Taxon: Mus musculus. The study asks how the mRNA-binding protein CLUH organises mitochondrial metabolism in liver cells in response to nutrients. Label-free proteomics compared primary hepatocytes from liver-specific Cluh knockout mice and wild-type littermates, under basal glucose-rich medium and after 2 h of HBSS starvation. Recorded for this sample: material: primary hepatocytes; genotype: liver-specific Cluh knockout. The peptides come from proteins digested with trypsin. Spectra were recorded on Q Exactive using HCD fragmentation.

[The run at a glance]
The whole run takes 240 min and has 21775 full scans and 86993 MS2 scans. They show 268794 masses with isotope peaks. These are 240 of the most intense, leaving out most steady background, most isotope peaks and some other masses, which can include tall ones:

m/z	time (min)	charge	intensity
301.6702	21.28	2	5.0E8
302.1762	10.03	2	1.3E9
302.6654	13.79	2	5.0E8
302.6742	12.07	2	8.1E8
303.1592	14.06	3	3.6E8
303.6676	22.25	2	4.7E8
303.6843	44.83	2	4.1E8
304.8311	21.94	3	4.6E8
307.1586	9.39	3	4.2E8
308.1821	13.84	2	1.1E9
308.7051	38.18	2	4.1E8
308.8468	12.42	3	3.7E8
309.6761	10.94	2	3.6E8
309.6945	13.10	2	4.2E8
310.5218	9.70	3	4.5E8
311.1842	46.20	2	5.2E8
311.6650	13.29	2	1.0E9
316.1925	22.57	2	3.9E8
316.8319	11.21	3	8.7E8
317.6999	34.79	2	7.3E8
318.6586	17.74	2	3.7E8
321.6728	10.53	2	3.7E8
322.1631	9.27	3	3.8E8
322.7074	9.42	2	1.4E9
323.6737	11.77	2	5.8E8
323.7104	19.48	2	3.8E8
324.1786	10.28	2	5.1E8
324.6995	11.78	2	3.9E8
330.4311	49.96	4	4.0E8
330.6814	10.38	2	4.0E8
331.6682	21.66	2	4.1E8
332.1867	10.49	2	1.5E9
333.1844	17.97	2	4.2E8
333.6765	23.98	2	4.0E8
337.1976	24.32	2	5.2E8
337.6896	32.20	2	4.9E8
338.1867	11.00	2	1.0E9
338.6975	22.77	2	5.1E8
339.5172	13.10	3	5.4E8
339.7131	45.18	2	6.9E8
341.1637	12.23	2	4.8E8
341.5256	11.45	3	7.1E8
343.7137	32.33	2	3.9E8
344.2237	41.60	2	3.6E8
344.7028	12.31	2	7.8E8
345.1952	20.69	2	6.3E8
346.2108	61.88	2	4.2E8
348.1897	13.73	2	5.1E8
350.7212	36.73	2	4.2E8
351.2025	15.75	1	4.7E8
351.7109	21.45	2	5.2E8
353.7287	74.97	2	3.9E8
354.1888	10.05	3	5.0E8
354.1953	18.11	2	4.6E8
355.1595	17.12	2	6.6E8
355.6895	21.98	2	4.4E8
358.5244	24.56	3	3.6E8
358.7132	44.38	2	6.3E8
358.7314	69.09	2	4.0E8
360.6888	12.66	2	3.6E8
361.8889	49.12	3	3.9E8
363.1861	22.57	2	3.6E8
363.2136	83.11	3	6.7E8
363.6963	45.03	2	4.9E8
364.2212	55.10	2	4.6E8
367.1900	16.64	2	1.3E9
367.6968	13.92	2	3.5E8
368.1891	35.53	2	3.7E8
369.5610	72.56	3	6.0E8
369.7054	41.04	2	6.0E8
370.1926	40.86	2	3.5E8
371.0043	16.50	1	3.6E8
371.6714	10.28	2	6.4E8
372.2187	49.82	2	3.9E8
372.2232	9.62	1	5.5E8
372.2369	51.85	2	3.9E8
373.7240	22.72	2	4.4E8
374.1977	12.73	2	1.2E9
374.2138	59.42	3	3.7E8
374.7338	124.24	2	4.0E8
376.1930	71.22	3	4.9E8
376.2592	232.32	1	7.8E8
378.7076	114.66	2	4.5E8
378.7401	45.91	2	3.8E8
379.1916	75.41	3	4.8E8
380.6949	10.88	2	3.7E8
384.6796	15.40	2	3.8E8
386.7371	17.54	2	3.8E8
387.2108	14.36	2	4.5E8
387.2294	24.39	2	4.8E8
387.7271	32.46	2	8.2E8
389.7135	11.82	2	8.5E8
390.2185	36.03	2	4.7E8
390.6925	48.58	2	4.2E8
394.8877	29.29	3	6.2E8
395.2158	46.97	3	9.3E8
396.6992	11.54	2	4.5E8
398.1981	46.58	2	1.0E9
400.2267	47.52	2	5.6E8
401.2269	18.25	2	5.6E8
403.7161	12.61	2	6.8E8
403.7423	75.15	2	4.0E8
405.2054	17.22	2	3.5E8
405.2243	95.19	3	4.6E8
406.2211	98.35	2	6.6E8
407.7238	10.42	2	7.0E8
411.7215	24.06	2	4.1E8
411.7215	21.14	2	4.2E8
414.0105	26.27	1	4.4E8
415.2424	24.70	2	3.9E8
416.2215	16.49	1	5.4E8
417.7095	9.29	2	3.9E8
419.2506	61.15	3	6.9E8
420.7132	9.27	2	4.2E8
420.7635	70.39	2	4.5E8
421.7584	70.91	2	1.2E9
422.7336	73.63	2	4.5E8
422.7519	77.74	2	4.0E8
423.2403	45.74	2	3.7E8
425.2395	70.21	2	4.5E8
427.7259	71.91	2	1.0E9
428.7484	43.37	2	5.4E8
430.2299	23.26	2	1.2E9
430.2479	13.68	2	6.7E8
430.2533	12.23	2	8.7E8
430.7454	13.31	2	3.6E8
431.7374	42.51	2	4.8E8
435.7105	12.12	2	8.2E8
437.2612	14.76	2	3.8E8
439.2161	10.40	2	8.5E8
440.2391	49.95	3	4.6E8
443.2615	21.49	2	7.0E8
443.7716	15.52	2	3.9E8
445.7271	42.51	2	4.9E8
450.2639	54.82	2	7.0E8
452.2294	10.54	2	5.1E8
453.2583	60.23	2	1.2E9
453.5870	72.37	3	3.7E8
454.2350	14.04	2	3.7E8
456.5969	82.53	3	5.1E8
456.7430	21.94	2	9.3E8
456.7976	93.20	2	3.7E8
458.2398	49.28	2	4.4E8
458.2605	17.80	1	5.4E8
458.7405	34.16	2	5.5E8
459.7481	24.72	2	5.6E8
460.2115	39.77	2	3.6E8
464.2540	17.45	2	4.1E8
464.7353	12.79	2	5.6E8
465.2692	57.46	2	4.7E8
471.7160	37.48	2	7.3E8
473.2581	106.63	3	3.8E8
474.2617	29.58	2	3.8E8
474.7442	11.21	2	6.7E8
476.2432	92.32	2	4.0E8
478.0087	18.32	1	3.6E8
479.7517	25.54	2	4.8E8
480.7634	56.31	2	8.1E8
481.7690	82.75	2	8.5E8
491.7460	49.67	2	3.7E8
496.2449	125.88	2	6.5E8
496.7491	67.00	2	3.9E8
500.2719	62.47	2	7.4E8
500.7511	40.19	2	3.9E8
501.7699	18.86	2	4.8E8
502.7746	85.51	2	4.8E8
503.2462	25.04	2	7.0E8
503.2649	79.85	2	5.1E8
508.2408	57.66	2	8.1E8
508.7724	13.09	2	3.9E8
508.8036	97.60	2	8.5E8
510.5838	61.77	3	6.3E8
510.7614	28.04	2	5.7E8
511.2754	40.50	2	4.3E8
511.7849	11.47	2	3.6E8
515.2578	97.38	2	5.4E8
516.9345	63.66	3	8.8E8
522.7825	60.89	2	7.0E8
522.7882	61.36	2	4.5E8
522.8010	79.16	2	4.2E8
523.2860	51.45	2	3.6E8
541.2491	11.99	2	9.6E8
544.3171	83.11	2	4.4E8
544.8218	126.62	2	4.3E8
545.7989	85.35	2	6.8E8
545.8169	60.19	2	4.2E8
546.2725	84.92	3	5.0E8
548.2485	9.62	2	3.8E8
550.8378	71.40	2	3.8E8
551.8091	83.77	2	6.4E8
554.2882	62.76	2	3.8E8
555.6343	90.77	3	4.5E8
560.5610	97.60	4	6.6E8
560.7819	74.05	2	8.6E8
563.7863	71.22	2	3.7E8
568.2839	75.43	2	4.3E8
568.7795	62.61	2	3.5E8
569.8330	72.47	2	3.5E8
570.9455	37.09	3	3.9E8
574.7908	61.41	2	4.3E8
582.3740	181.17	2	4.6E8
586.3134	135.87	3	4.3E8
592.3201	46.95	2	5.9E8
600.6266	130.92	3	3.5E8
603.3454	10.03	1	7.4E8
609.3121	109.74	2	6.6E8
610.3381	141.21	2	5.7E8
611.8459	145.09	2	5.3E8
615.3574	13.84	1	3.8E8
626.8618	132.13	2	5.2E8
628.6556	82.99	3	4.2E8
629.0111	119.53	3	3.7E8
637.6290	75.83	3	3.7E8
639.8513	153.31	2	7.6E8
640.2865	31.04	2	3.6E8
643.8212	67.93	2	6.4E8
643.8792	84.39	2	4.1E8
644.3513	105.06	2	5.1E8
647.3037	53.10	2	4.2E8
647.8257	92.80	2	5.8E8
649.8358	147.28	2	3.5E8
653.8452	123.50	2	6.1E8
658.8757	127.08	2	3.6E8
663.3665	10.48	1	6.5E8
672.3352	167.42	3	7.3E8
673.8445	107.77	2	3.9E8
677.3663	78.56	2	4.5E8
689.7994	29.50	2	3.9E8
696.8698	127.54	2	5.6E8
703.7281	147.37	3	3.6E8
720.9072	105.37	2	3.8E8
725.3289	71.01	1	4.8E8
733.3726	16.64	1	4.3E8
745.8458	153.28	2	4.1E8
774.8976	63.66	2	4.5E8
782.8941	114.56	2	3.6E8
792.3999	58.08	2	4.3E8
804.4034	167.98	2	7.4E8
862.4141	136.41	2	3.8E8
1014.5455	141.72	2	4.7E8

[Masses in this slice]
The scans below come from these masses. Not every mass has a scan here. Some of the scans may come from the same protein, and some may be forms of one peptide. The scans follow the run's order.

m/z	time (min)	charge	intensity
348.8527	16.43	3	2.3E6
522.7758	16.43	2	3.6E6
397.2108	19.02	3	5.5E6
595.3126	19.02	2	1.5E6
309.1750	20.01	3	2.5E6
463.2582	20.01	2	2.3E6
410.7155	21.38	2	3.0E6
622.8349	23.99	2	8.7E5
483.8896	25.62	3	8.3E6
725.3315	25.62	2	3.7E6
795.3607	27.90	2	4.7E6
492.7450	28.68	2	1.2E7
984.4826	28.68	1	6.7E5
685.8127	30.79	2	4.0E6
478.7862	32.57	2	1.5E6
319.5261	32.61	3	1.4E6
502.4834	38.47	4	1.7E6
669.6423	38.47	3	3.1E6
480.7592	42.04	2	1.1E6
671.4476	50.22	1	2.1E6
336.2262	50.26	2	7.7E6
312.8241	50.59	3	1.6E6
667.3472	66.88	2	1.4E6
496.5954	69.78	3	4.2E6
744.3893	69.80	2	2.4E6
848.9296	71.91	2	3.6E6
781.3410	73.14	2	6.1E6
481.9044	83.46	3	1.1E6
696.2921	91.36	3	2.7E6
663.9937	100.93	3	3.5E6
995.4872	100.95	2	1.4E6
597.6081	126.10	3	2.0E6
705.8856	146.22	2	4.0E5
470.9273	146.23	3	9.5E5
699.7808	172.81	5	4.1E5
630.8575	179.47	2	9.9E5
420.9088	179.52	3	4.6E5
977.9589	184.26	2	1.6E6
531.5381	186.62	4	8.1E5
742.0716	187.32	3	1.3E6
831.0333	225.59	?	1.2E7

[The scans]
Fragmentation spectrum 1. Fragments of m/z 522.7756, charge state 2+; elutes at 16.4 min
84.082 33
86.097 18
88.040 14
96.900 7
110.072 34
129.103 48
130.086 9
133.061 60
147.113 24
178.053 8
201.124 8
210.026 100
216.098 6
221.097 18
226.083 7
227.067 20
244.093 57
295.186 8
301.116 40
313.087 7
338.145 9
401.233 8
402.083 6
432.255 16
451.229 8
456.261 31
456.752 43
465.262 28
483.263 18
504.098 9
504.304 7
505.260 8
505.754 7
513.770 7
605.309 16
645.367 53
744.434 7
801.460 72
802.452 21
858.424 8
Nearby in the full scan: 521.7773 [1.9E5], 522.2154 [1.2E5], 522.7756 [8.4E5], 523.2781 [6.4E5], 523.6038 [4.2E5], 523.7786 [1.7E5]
Likeliest peptide: DQGVNVREK
Estimated probability: 99%
Source protein: Epsin-1 (Epn1, Q80VP1) (or a close relative)
Annotated peaks: 147.113 y1, 432.255 y3, 645.367 y5, 744.434 y6, 801.460 y7, 401.233 y7^2, 465.262 y8^2, 244.093 b2, 301.116 b3, 129.103 y1-18, 130.086 y1-17, 456.261 y8-18^2, 456.752 y8-17^2, 226.083 b2-18, 227.067 b2-17, 88.040 a1, 216.098 a2, 513.770 parent-18^2, 84.082 imm K-17

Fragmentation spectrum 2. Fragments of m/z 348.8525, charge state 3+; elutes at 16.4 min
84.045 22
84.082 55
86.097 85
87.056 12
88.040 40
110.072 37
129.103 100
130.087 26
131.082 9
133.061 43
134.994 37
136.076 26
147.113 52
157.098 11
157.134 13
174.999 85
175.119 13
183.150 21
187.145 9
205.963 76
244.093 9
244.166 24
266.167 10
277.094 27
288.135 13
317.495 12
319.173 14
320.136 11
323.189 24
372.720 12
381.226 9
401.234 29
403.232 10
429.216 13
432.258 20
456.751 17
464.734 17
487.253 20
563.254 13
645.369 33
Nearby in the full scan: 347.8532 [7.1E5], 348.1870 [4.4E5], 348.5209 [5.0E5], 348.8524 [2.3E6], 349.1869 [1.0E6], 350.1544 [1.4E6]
The same neutral mass as scan 1, in a different charge state and at about the same time. Shared peaks include scan 1's b2, y1, y3, y5 and y7^2.
Likeliest peptide: DQGVNVREK
Estimated probability: 99%
Source protein: Epsin-1 (Epn1, Q80VP1) (or a close relative)
Annotated peaks: 147.113 y1, 432.258 y3, 266.167 y4^2, 645.369 y5, 323.189 y5^2, 372.720 y6^2, 401.234 y7^2, 244.093 b2, 129.103 y1-18, 130.087 y1-17, 456.751 y8-17^2, 88.040 a1, 84.045 imm E-18, 84.082 imm K-17, 87.056 imm N

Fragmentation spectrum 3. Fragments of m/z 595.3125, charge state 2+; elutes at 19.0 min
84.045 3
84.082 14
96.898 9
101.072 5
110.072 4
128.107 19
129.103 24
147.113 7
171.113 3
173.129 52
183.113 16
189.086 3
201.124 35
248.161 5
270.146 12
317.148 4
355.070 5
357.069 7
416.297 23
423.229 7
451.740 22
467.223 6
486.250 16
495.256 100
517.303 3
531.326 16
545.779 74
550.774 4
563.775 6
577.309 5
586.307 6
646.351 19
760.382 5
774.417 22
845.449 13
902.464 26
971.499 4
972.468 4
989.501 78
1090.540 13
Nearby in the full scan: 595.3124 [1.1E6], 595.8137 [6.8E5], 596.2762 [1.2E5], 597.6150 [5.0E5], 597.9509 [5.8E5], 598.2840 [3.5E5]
Likeliest peptide: VTSGAQDDLRK
Estimated probability: 99%
Source protein: Mitochondrial inner membrane m-AAA protease component paraplegin (Spg7, Q3ULF4)
Annotated peaks: 147.113 y1, 416.297 y3, 531.326 y4, 646.351 y5, 774.417 y6, 845.449 y7, 423.229 y7^2, 902.464 y8, 451.740 y8^2, 989.501 y9, 495.256 y9^2, 1090.540 y10, 545.779 y10^2, 201.124 b2, 129.103 y1-18, 971.499 y9-18, 972.468 y9-17, 486.250 y9-18^2, 183.113 b2-18, 270.146 b3-18, 173.129 a2, 586.307 parent-18^2, 189.086 int(TS), 317.148 int(TSGA), 84.045 imm Q-17, 84.082 imm K-17, 101.072 imm Q

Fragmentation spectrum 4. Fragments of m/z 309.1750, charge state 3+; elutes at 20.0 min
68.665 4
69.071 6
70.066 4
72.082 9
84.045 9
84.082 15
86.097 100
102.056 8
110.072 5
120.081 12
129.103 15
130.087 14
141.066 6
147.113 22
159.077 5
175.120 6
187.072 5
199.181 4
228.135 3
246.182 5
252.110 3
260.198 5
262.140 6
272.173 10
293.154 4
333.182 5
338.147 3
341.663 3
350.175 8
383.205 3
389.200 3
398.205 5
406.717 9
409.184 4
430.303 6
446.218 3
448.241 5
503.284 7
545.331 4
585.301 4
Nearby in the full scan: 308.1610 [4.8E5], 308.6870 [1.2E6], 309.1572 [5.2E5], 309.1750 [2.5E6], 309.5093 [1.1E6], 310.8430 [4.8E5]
Likeliest peptide: ILNHSVDK
Estimated probability: 99%
Source protein: Chromodomain-helicase-DNA-binding protein 4 (Chd4, Q6PDQ2)
Annotated peaks: 147.113 y1, 262.140 y2, 448.241 y4, 585.301 y5, 293.154 y5^2, 350.175 y6^2, 406.717 y7^2, 129.103 y1-18, 130.087 y1-17, 341.663 y6-17^2, 398.205 y7-17^2, 199.181 a2, 228.135 int(LN), 252.110 int(NH), 72.082 imm V, 84.082 imm K-17, 86.097 imm L/I, 110.072 imm H

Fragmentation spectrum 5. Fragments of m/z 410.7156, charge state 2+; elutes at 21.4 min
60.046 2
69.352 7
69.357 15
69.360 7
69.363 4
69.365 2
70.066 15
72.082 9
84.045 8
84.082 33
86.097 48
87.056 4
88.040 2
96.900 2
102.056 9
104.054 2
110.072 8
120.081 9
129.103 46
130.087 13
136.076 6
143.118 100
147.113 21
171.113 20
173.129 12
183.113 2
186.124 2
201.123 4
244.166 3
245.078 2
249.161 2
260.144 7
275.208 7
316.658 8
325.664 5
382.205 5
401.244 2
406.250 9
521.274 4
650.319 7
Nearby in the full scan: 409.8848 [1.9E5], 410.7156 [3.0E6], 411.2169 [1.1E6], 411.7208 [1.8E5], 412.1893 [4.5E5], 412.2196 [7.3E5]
Likeliest peptide: GLEDMKK
Estimated probability: 99%
Source protein: Transcription elongation regulator 1 (Tcerg1, Q8CGF7)
Annotated peaks: 147.113 y1, 275.208 y2, 406.250 y3, 521.274 y4, 650.319 y5, 325.664 y5^2, 382.205 y6^2, 171.113 b2, 129.103 y1-18, 130.087 y1-17, 316.658 y5-18^2, 143.118 a2, 245.078 int(ED), 260.144 int(MK), 84.045 imm E-18, 84.082 imm K-17, 86.097 imm L/I, 88.040 imm D, 102.056 imm E, 104.054 imm M

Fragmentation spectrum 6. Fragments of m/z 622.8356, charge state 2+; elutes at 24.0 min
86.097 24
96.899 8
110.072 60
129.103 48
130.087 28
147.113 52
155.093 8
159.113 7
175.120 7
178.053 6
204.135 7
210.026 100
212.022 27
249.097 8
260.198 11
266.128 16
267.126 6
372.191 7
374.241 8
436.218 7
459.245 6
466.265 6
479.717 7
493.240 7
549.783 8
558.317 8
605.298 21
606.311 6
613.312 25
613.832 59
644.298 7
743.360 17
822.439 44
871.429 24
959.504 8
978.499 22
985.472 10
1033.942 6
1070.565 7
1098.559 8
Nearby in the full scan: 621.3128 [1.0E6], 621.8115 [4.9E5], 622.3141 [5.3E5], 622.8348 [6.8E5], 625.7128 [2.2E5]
Likeliest peptide: ERETQVQNLK
Estimated probability: 99%
Source protein: Thyroid hormone receptor interactor 11 (Trip11, B2RY51)
Annotated peaks: 147.113 y1, 260.198 y2, 374.241 y3, 558.317 y9^2, 644.298 b5, 372.191 b6^2, 871.429 b7, 436.218 b7^2, 985.472 b8, 493.240 b8^2, 1098.559 b9, 549.783 b9^2, 129.103 y1-18, 130.087 y1-17, 1070.565 a9, 613.832 parent-18^2, 86.097 imm L/I

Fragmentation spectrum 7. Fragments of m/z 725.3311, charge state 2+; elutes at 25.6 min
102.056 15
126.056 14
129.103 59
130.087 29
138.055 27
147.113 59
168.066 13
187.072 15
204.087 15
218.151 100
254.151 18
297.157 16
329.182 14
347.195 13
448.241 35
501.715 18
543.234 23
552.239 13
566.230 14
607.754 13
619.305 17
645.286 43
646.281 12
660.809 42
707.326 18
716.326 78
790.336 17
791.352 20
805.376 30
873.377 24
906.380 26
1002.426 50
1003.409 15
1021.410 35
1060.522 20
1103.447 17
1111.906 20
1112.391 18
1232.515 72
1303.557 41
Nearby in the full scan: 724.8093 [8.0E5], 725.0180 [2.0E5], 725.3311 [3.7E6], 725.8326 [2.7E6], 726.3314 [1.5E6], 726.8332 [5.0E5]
Likeliest peptide: ERTEEPMETEAK
Estimated probability: 99%
Source protein: Chromodomain-helicase-DNA-binding protein 4 (Chd4, Q6PDQ2)
Annotated peaks: 147.113 y1, 218.151 y2, 347.195 y3, 448.241 y4, 805.376 y7, 660.809 y11^2, 645.286 b5, 873.377 b7, 1002.426 b8, 501.715 b8^2, 552.239 b9^2, 1232.515 b10, 1303.557 b11, 129.103 y1-18, 130.087 y1-17, 329.182 y3-18, 543.234 b9-18^2, 607.754 b10-18^2, 102.056 a1, 716.326 parent-18^2

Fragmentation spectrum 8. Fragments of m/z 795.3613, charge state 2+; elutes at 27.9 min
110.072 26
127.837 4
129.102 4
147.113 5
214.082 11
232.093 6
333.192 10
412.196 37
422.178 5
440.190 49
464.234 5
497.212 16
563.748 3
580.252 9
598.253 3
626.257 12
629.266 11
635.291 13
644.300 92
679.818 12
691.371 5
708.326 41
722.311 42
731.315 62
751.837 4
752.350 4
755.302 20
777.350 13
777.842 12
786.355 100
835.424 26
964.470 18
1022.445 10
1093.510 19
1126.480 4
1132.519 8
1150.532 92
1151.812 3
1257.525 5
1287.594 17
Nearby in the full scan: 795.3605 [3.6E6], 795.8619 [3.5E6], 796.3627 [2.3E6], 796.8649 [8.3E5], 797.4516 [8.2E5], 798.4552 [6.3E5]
Likeliest peptide: no peptide assigned

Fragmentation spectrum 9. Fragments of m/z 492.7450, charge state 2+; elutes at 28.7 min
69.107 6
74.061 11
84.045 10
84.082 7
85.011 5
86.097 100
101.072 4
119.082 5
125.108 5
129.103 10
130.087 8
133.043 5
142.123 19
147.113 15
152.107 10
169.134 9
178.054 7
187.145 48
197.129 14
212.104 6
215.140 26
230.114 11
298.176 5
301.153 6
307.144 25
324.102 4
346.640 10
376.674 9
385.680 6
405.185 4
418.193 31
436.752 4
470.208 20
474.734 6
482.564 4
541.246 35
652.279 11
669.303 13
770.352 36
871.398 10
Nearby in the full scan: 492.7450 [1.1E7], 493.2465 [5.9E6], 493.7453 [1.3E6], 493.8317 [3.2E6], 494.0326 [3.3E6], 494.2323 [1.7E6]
Likeliest peptide: LTTQAYC[Carbamidomethyl]K
Estimated probability: 99%
Source protein: ER membrane protein complex subunit 8 (Emc8, O70378)
Annotated peaks: 147.113 y1, 307.144 y2, 470.208 y3, 541.246 y4, 669.303 y5, 770.352 y6, 385.680 y6^2, 871.398 y7, 215.140 b2, 129.103 y1-18, 130.087 y1-17, 652.279 y5-17, 376.674 y6-18^2, 197.129 b2-18, 298.176 b3-18, 187.145 a2, 212.104 int(TQ-18), 230.114 int(TQ), 301.153 int(TQA), 324.102 int(YC[Carbamidomethyl]), 74.061 imm T, 84.045 imm Q-17, 84.082 imm K-17, 86.097 imm L/I, 101.072 imm Q, 133.043 imm C(cam)

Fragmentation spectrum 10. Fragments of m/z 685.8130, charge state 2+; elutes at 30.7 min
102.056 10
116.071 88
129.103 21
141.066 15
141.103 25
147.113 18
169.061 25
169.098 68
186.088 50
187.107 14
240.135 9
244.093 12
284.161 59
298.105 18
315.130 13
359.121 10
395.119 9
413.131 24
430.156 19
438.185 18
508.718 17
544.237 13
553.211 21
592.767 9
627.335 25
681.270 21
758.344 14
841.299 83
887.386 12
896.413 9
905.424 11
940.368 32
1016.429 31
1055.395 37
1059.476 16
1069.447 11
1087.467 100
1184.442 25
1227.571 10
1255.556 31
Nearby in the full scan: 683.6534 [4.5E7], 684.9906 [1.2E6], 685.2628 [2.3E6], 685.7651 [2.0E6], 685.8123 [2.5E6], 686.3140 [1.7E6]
Likeliest peptide: ERQASGEEEAPAP
Estimated probability: 99%
Source protein: Mitochondrial inner membrane m-AAA protease component paraplegin (Spg7, Q3ULF4)
Annotated peaks: 116.071 y1, 187.107 y2, 284.161 y3, 758.344 b7, 887.386 b8, 1016.429 b9, 508.718 b9^2, 1087.467 b10, 544.237 b10^2, 592.767 b11^2, 1255.556 b12, 169.098 y2-18, 1069.447 b10-18, 102.056 a1, 1059.476 a10, 240.135 int(APA)

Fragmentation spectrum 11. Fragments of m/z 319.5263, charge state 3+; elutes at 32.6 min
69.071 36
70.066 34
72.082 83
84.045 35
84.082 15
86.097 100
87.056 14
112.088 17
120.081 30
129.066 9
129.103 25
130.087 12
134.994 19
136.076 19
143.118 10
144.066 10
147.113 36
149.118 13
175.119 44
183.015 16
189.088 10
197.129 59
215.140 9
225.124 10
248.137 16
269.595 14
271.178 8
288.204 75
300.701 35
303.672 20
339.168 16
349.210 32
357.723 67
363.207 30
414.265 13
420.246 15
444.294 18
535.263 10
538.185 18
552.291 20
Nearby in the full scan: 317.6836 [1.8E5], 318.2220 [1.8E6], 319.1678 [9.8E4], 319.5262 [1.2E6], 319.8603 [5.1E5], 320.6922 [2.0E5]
Likeliest peptide: ELNRGVIR
Estimated probability: 99%
Source protein: Heterochromatin protein 1-binding protein 3 (Hp1bp3, Q3TEA8)
Annotated peaks: 175.119 y1, 288.204 y2, 444.294 y4, 300.701 y5^2, 357.723 y6^2, 414.265 y7^2, 271.178 y2-17, 349.210 y6-17^2, 225.124 b2-18, 339.168 b3-18, 248.137 b4-18^2, 552.291 b5-18, 215.140 a2, 72.082 imm V, 84.045 imm E-18, 86.097 imm L/I, 87.056 imm N, 112.088 imm R-17

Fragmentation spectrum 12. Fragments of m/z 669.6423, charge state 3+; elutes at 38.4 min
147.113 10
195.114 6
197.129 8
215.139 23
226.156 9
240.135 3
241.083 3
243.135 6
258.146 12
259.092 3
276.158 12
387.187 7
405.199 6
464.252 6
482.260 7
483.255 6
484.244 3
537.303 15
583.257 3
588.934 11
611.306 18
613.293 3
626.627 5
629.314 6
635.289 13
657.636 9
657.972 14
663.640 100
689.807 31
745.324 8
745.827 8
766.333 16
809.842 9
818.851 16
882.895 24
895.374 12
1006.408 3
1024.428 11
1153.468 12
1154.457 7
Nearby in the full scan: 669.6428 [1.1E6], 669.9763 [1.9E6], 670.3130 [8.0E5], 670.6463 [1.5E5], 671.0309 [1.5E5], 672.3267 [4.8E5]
Likeliest peptide: EIKEEPKEEEMTEEEK
Estimated probability: 99%
Source protein: Transcription elongation regulator 1 (Tcerg1, Q8CGF7)
Annotated peaks: 147.113 y1, 276.158 y2, 405.199 y3, 635.289 y5, 766.333 y6, 895.374 y7, 1024.428 y8, 1153.468 y9, 689.807 y11^2, 818.851 y13^2, 882.895 y14^2, 588.934 y14^3, 626.627 y15^3, 243.135 b2, 629.314 b5, 258.146 y2-18, 387.187 y3-18, 1006.408 y8-18, 745.324 y12-18^2, 809.842 y13-18^2, 482.260 b4-18, 611.306 b5-18, 483.255 b8-18^2, 215.139 a2, 663.640 parent-18^3, 226.156 int(PK), 241.083 int(EE-18), 259.092 int(EE), 484.244 int(KEEP), 745.827 y12-18^2 13C

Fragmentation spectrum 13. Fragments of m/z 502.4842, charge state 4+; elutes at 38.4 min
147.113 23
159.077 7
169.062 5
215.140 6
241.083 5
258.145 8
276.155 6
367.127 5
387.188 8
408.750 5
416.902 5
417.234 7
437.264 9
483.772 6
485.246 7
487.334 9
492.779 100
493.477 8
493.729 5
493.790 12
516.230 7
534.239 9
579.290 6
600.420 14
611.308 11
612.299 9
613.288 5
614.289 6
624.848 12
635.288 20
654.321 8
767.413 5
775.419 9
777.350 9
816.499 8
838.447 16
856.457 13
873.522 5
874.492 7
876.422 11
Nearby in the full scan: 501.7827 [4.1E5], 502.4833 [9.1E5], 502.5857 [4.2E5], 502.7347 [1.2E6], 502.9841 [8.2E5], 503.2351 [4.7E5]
Same neutral mass as scan 12, at another charge and at about the same time. The peaks in common include that scan's y1, y2 and y5.
Likeliest peptide: EIKEEPKEEEMTEEEK
Estimated probability: 90%
Source protein: Transcription elongation regulator 1 (Tcerg1, Q8CGF7)
Annotated peaks: 147.113 y1, 276.155 y2, 534.239 y4, 635.288 y5, 258.145 y2-18, 387.188 y3-18, 516.230 y4-18, 611.308 b5-18, 612.299 b5-17, 215.140 a2
Looks chimeric with: SATAQAVVYEHGSGK, 3+, precursor 502.25. Ions: 159.077 b2, 485.246 y5, 614.289 y6, 777.350 y7, 876.422 y8

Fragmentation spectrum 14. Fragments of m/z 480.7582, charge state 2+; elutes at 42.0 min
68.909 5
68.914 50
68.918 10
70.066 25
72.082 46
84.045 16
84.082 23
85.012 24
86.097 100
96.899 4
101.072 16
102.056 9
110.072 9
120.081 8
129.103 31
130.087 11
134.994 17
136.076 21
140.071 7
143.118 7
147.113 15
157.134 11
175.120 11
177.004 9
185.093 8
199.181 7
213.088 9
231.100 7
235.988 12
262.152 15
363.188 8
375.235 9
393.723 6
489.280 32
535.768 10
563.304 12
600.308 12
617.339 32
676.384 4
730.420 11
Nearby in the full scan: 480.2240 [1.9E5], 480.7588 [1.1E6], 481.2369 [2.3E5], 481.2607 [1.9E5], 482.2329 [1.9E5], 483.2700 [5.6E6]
Likeliest peptide: ETIQNLSR
Estimated probability: 99%
Source protein: Thyroid hormone receptor interactor 11 (Trip11, B2RY51)
Annotated peaks: 175.120 y1, 262.152 y2, 375.235 y3, 489.280 y4, 617.339 y5, 730.420 y6, 231.100 b2, 600.308 y5-17, 213.088 b2-18, 102.056 a1, 84.045 imm E-18, 86.097 imm L/I, 101.072 imm Q

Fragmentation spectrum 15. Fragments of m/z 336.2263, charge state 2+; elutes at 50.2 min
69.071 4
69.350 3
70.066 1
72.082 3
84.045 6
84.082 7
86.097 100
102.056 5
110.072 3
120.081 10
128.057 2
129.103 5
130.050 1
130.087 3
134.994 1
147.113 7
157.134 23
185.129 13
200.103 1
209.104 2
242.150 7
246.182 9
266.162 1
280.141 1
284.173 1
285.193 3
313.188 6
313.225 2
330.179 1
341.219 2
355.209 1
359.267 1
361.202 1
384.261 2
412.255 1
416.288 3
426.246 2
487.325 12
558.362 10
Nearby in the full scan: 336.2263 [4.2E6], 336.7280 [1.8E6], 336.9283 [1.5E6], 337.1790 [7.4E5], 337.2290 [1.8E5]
Likeliest peptide: IAAGLVK
Estimated probability: 99%
Source protein: Aldo-keto reductase family 1, member C19 (Akr1c19, G3X9Y6)
Annotated peaks: 147.113 y1, 246.182 y2, 359.267 y3, 416.288 y4, 487.325 y5, 558.362 y6, 185.129 b2, 313.188 b4, 129.103 y1-18, 130.087 y1-17, 157.134 a2, 285.193 a4, 200.103 int(AAG), 242.150 int(AGL), 341.219 int(AGLV), 72.082 imm V, 84.082 imm K-17, 86.097 imm L/I

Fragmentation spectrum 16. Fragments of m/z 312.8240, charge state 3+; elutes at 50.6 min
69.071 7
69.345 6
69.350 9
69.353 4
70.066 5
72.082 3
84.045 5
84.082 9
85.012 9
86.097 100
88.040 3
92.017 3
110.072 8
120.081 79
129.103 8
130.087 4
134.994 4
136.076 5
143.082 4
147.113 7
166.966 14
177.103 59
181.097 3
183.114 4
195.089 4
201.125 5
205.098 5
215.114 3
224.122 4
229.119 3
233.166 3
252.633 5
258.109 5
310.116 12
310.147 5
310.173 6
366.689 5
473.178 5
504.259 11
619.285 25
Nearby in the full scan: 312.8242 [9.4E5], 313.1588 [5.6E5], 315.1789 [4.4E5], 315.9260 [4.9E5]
Likeliest peptide: GFIDGHYK
Estimated probability: 99%
Source protein: Inter-alpha-trypsin inhibitor heavy chain H2 (Itih2, Q61703)
Annotated peaks: 147.113 y1, 224.122 y3^2, 504.259 y4, 252.633 y4^2, 619.285 y5, 310.147 y5^2, 366.689 y6^2, 205.098 b2, 129.103 y1-18, 130.087 y1-17, 177.103 a2, 195.089 int(GH), 201.125 int(ID-28), 229.119 int(ID), 310.116 int(DGH), 473.178 int(DGHY), 84.082 imm K-17, 86.097 imm L/I, 88.040 imm D, 110.072 imm H, 120.081 imm F, 136.076 imm Y

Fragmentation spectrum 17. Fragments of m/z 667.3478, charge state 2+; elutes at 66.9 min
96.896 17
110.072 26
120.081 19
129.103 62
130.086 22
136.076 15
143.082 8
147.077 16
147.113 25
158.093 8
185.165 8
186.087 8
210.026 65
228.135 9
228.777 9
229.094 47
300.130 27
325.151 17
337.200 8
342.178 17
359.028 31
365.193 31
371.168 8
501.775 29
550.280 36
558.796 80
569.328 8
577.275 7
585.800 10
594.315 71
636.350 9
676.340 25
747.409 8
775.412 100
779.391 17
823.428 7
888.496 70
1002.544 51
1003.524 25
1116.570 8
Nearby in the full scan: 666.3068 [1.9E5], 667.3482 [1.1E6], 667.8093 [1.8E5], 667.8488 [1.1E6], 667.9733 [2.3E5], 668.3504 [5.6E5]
Likeliest peptide: unknown

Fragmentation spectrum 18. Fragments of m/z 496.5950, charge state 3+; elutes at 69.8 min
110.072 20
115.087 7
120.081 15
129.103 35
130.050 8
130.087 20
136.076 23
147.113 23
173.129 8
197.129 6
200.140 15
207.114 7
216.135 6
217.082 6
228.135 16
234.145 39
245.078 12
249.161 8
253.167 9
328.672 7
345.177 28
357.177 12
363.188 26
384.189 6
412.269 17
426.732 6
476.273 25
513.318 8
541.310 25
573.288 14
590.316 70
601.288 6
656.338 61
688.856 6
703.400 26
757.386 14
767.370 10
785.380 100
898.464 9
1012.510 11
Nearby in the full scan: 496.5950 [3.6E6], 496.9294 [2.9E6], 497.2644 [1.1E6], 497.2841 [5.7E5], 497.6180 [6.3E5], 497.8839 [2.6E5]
Likeliest peptide: LRAAEDELNIESK
Estimated probability: 99%
Source protein: Mitochondrial inner membrane m-AAA protease component paraplegin (Spg7, Q3ULF4)
Annotated peaks: 147.113 y1, 234.145 y2, 363.188 y3, 476.273 y4, 590.316 y5, 703.400 y6, 412.269 b4, 541.310 b5, 656.338 b6, 328.672 b6^2, 785.380 b7, 898.464 b8, 1012.510 b9, 129.103 y1-18, 130.087 y1-17, 216.135 y2-18, 345.177 y3-18, 573.288 y5-17, 601.288 y11-17^2, 253.167 b2-17, 767.370 b7-18, 384.189 b7-18^2, 513.318 a5, 757.386 a7, 200.140 int(LN-28), 217.082 int(ES), 228.135 int(LN), 245.078 int(ED), 357.177 int(ELN)

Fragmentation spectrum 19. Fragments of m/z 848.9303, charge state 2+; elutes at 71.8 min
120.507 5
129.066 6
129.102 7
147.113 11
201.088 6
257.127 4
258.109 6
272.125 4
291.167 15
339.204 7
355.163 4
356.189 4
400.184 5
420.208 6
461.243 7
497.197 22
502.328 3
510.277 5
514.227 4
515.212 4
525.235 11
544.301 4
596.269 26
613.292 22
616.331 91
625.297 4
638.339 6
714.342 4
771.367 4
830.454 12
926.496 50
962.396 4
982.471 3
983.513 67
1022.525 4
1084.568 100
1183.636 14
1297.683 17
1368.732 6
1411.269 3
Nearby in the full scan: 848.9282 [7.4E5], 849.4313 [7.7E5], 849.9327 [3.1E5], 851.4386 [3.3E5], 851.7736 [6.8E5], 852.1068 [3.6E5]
Likeliest peptide: none found

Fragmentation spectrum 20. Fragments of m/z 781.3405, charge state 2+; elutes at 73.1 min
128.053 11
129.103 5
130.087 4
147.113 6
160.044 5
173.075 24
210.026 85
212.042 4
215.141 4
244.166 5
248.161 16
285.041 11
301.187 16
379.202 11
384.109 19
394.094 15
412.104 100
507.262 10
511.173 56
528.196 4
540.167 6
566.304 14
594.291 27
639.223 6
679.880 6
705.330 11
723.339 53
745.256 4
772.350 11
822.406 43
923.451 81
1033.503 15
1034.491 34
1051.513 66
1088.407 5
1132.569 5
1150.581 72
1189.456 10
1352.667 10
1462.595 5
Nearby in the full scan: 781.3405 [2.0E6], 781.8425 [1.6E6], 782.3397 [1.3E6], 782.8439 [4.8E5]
Likeliest peptide: no peptide assigned

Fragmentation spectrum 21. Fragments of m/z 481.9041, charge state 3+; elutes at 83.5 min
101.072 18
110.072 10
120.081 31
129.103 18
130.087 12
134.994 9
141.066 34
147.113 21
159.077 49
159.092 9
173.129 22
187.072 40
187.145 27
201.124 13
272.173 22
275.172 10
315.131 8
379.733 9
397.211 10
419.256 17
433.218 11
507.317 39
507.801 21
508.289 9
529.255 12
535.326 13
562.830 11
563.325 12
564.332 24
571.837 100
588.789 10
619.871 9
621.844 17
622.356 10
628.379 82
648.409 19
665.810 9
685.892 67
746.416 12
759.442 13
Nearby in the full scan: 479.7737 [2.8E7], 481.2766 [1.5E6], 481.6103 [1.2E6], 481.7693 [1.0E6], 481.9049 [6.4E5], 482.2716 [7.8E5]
Likeliest peptide: LSWSDTAHLGNSR
Estimated probability: 90%
Source protein: Inter-alpha-trypsin inhibitor heavy chain H2 (Itih2, Q61703)
Annotated peaks: 433.218 y4, 529.255 y10^2, 665.810 y12^2, 201.124 b2, 173.129 a2, 110.072 imm H, 159.092 imm W

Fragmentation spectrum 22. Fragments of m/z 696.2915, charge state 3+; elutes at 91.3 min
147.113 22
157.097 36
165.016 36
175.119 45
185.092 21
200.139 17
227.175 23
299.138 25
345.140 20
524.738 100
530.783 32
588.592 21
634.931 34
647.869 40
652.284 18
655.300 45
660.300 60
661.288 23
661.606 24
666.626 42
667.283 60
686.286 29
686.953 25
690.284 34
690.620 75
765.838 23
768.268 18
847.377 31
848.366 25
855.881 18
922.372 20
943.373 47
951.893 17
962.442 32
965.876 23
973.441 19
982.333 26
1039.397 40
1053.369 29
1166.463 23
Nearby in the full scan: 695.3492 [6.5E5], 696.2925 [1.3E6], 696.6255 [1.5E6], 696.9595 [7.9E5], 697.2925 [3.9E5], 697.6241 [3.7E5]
Likeliest peptide: no peptide assigned

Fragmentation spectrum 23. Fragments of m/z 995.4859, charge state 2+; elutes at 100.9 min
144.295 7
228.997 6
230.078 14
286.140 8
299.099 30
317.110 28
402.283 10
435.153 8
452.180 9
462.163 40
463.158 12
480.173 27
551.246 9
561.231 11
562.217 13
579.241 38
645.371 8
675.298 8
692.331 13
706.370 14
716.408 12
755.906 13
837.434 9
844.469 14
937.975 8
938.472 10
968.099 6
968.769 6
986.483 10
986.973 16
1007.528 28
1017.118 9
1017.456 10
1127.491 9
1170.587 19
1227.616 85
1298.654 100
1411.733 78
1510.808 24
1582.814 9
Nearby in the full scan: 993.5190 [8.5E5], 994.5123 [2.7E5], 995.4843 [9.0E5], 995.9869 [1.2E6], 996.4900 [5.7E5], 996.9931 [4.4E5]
Likeliest peptide: DNSYVIAGYYQANERVK
Estimated probability: 99%
Source protein: ER membrane protein complex subunit 8 (Emc8, O70378)
Annotated peaks: 402.283 y3, 645.371 y5, 716.408 y6, 844.469 y7, 1007.528 y8, 1170.587 y9, 1227.616 y10, 1298.654 y11, 1411.733 y12, 706.370 y12^2, 1510.808 y13, 755.906 y13^2, 837.434 y14^2, 937.975 y16^2, 230.078 b2, 317.110 b3, 480.173 b4, 579.241 b5, 692.331 b6, 299.099 b3-18, 462.163 b4-18, 561.231 b5-18, 562.217 b5-17, 675.298 b6-17, 452.180 a4, 551.246 a5, 986.483 parent-18^2, 986.973 parent-17^2, 938.472 y16^2 13C

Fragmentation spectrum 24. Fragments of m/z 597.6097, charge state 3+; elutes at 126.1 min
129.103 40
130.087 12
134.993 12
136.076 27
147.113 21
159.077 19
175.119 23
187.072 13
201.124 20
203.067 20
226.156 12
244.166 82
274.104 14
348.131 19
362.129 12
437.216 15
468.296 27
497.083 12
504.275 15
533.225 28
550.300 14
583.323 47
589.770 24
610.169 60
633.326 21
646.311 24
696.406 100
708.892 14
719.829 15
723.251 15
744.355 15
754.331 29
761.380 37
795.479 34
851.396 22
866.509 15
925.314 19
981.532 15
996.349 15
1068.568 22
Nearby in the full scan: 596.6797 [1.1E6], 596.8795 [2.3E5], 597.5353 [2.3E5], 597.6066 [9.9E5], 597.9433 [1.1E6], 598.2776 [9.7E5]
Likeliest peptide: no confident match

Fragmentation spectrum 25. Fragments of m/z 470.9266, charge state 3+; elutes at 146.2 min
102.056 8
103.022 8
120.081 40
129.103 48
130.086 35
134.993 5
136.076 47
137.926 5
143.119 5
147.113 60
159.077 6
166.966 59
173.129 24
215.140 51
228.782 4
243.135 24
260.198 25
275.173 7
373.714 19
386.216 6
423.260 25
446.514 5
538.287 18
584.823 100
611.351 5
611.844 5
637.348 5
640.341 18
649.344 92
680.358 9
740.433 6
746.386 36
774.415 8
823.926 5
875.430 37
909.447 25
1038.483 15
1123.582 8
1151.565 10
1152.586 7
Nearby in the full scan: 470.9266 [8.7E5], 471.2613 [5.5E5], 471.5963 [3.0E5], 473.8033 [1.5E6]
Likeliest peptide: LEVREFVDYLK
Estimated probability: 99%
Source protein: Mitochondrial inner membrane m-AAA protease component paraplegin (Spg7, Q3ULF4)
Annotated peaks: 147.113 y1, 260.198 y2, 423.260 y3, 538.287 y4, 637.348 y5, 584.823 y9^2, 649.344 y10^2, 243.135 b2, 774.415 b6, 1151.565 b9, 129.103 y1-18, 130.086 y1-17, 640.341 y10-18^2, 215.140 a2, 1123.582 a9, 102.056 imm E, 120.081 imm F, 136.076 imm Y

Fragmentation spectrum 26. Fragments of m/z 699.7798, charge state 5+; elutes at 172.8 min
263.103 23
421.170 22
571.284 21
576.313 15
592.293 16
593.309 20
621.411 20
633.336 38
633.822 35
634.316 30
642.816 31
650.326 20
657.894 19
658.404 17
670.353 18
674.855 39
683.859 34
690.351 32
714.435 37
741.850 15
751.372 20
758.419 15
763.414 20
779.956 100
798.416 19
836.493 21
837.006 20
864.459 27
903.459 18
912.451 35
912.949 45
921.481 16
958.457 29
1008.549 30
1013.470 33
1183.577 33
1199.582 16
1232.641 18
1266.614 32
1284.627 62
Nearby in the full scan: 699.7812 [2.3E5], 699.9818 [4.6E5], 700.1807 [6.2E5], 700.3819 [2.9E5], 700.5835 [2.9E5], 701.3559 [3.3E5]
Likeliest peptide: no peptide assigned

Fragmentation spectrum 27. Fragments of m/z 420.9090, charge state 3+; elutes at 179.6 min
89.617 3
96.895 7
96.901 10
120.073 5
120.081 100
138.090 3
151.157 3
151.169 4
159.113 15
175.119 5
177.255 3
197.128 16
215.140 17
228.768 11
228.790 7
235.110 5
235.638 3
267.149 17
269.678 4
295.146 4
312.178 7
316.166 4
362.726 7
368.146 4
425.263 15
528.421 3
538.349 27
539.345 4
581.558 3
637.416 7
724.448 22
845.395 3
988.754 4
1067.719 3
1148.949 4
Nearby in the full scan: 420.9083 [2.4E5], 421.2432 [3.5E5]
Likeliest peptide: ELFFSVLLHR
Estimated probability: 99%
Source protein: Inter-alpha-trypsin inhibitor heavy chain H2 (Itih2, Q61703)
Annotated peaks: 175.119 y1, 312.178 y2, 425.263 y3, 538.349 y4, 269.678 y4^2, 637.416 y5, 724.448 y6, 362.726 y6^2, 215.140 a2, 235.110 int(FS), 267.149 int(FF-28), 295.146 int(FF), 120.081 imm F

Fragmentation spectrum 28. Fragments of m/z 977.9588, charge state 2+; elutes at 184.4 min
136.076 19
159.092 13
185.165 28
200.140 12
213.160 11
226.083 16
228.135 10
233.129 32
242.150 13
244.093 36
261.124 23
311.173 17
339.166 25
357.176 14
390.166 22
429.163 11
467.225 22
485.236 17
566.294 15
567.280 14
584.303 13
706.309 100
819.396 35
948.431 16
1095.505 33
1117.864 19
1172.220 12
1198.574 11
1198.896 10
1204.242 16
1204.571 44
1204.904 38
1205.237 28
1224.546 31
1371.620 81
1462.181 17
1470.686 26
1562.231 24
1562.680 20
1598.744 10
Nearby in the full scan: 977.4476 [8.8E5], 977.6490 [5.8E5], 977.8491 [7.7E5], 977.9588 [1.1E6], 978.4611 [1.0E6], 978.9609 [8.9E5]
Likeliest peptide: ENIQVFEFELPSEDMK
Estimated probability: 99%
Source protein: Aldo-keto reductase family 1, member C19 (Akr1c19, G3X9Y6)
Annotated peaks: 706.309 y6, 819.396 y7, 948.431 y8, 1095.505 y9, 1224.546 y10, 1371.620 y11, 1470.686 y12, 1598.744 y13, 244.093 b2, 357.176 b3, 485.236 b4, 584.303 b5, 261.124 y2-17, 226.083 b2-18, 339.166 b3-18, 467.225 b4-18, 566.294 b5-18, 567.280 b5-17, 200.140 int(NI-28), 228.135 int(NI), 242.150 int(IQ), 429.163 int(PSED)

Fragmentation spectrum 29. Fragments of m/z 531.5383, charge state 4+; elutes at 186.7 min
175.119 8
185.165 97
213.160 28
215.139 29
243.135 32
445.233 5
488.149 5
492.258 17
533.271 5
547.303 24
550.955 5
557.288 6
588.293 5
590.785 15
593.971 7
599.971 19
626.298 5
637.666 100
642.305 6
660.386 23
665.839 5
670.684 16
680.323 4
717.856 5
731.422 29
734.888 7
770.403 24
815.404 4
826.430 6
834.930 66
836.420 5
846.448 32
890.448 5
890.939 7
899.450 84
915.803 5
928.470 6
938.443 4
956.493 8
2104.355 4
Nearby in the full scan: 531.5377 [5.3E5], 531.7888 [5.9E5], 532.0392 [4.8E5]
Likeliest peptide: LVIEEAERSIHDALC[Carbamidomethyl]VIR
Estimated probability: 99%
Source protein: T-complex protein 1 subunit delta (Cct4, P80315)
Annotated peaks: 175.119 y1, 547.303 y4, 660.386 y5, 731.422 y6, 846.448 y7, 492.258 y8^2, 734.888 y12^2, 770.403 y13^2, 834.930 y14^2, 899.450 y15^2, 599.971 y15^3, 637.666 y16^3, 670.684 y17^3, 213.160 b2, 890.448 y15-18^2, 890.939 y15-17^2, 185.165 a2, 215.139 int(IE-28), 243.135 int(IE)

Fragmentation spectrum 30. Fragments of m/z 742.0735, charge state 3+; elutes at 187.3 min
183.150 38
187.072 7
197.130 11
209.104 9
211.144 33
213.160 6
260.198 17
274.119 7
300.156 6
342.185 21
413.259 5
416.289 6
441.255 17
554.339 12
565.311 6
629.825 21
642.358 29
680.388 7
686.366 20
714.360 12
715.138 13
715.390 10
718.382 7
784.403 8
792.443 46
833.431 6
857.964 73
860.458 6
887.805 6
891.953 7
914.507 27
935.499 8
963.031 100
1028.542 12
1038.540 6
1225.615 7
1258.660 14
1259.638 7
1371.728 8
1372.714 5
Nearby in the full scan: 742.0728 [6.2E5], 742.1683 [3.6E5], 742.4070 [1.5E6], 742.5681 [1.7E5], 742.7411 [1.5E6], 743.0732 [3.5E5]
Likeliest peptide: ADIPLMVIIGEQERNEGVIK
Estimated probability: 90%
Source protein: Histidine--tRNA ligase, mitochondrial (Hars2, Q99KK9)
Annotated peaks: 260.198 y2, 416.289 y4, 629.825 y11^2, 1371.728 y12, 686.366 y12^2, 792.443 y14^2, 857.964 y15^2, 914.507 y16^2, 963.031 y17^2, 642.358 y17^3, 187.072 b2, 300.156 b3, 183.150 int(IP-28), 211.144 int(IP), 213.160 int(VI), 342.185 int(PLM), 441.255 int(PLMV), 554.339 int(PLMVI)

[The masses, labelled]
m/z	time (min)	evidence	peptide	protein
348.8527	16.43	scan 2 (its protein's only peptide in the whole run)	DQGVNVREK	Epn1 (or a close relative) (rests on one peptide)
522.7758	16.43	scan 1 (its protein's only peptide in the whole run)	DQGVNVREK	Epn1 (or a close relative) (rests on one peptide)
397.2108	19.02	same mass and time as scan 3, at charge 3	VTSGAQDDLRK	Spg7
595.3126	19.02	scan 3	VTSGAQDDLRK	Spg7
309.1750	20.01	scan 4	ILNHSVDK	Chd4
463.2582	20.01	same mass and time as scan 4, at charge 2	ILNHSVDK	Chd4
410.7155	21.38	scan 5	GLEDMKK	Tcerg1
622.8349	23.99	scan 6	ERETQVQNLK	Trip11
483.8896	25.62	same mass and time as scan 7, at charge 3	ERTEEPMETEAK	Chd4
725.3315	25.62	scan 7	ERTEEPMETEAK	Chd4
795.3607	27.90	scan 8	no label	-
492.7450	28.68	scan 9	LTTQAYC[Carbamidomethyl]K	Emc8
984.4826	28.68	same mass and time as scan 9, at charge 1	LTTQAYC[Carbamidomethyl]K	Emc8
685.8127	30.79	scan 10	ERQASGEEEAPAP	Spg7
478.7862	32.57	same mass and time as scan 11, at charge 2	ELNRGVIR	Hp1bp3
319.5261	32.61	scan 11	ELNRGVIR	Hp1bp3
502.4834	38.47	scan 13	EIKEEPKEEEMTEEEK	Tcerg1
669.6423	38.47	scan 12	EIKEEPKEEEMTEEEK	Tcerg1
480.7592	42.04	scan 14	ETIQNLSR	Trip11
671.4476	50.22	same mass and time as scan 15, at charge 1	IAAGLVK	Akr1c19
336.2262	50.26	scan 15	IAAGLVK	Akr1c19
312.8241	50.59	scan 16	GFIDGHYK	Itih2
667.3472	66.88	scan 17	no label	-
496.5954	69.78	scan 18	LRAAEDELNIESK	Spg7
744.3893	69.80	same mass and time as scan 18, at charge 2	LRAAEDELNIESK	Spg7
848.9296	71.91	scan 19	no label	-
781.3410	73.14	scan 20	no label	-
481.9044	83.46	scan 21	LSWSDTAHLGNSR	Itih2
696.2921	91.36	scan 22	no label	-
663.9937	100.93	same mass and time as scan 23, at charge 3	DNSYVIAGYYQANERVK	Emc8
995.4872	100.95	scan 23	DNSYVIAGYYQANERVK	Emc8
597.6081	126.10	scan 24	no label	-
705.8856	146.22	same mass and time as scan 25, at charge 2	LEVREFVDYLK	Spg7
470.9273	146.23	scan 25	LEVREFVDYLK	Spg7
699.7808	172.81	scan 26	no label	-
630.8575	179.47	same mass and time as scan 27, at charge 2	ELFFSVLLHR	Itih2
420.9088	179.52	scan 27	ELFFSVLLHR	Itih2
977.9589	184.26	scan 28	ENIQVFEFELPSEDMK	Akr1c19
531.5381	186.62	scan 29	LVIEEAERSIHDALC[Carbamidomethyl]VIR	Cct4
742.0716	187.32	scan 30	ADIPLMVIIGEQERNEGVIK	Hars2
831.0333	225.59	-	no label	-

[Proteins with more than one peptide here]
- Scans 3, 10, 18 and 25: 4 peptides of Mitochondrial inner membrane m-AAA protease component paraplegin (Spg7, Q3ULF4). These scans cover residues 226-238, 319-329, 643-653 and 769-781 of its 781 residues.
- Scans 4 and 7: 2 peptides of Chromodomain-helicase-DNA-binding protein 4 (Chd4, Q6PDQ2). These scans cover residues 620-627 and 1628-1639 of its 1915 residues.
- Scans 5, 12 and 13: 2 peptides of Transcription elongation regulator 1 (Tcerg1, Q8CGF7). These scans cover residues 503-518 and 582-588 of its 1100 residues.
- Scans 6 and 14: 2 peptides of Thyroid hormone receptor interactor 11 (Trip11, B2RY51). These scans cover residues 646-655 and 1154-1161 of its 1976 residues.
- Scans 9 and 23: 2 peptides of ER membrane protein complex subunit 8 (Emc8, O70378). These scans cover residues 6-13 and 81-97 of its 207 residues.
- Scans 15 and 28: 2 peptides of Aldo-keto reductase family 1, member C19 (Akr1c19, G3X9Y6). These scans cover residues 69-75 and 279-294 of its 323 residues.
- Scans 16, 21 and 27: 3 peptides of Inter-alpha-trypsin inhibitor heavy chain H2 (Itih2, Q61703). These scans cover residues 791-803, 821-830 and 925-932 of its 946 residues.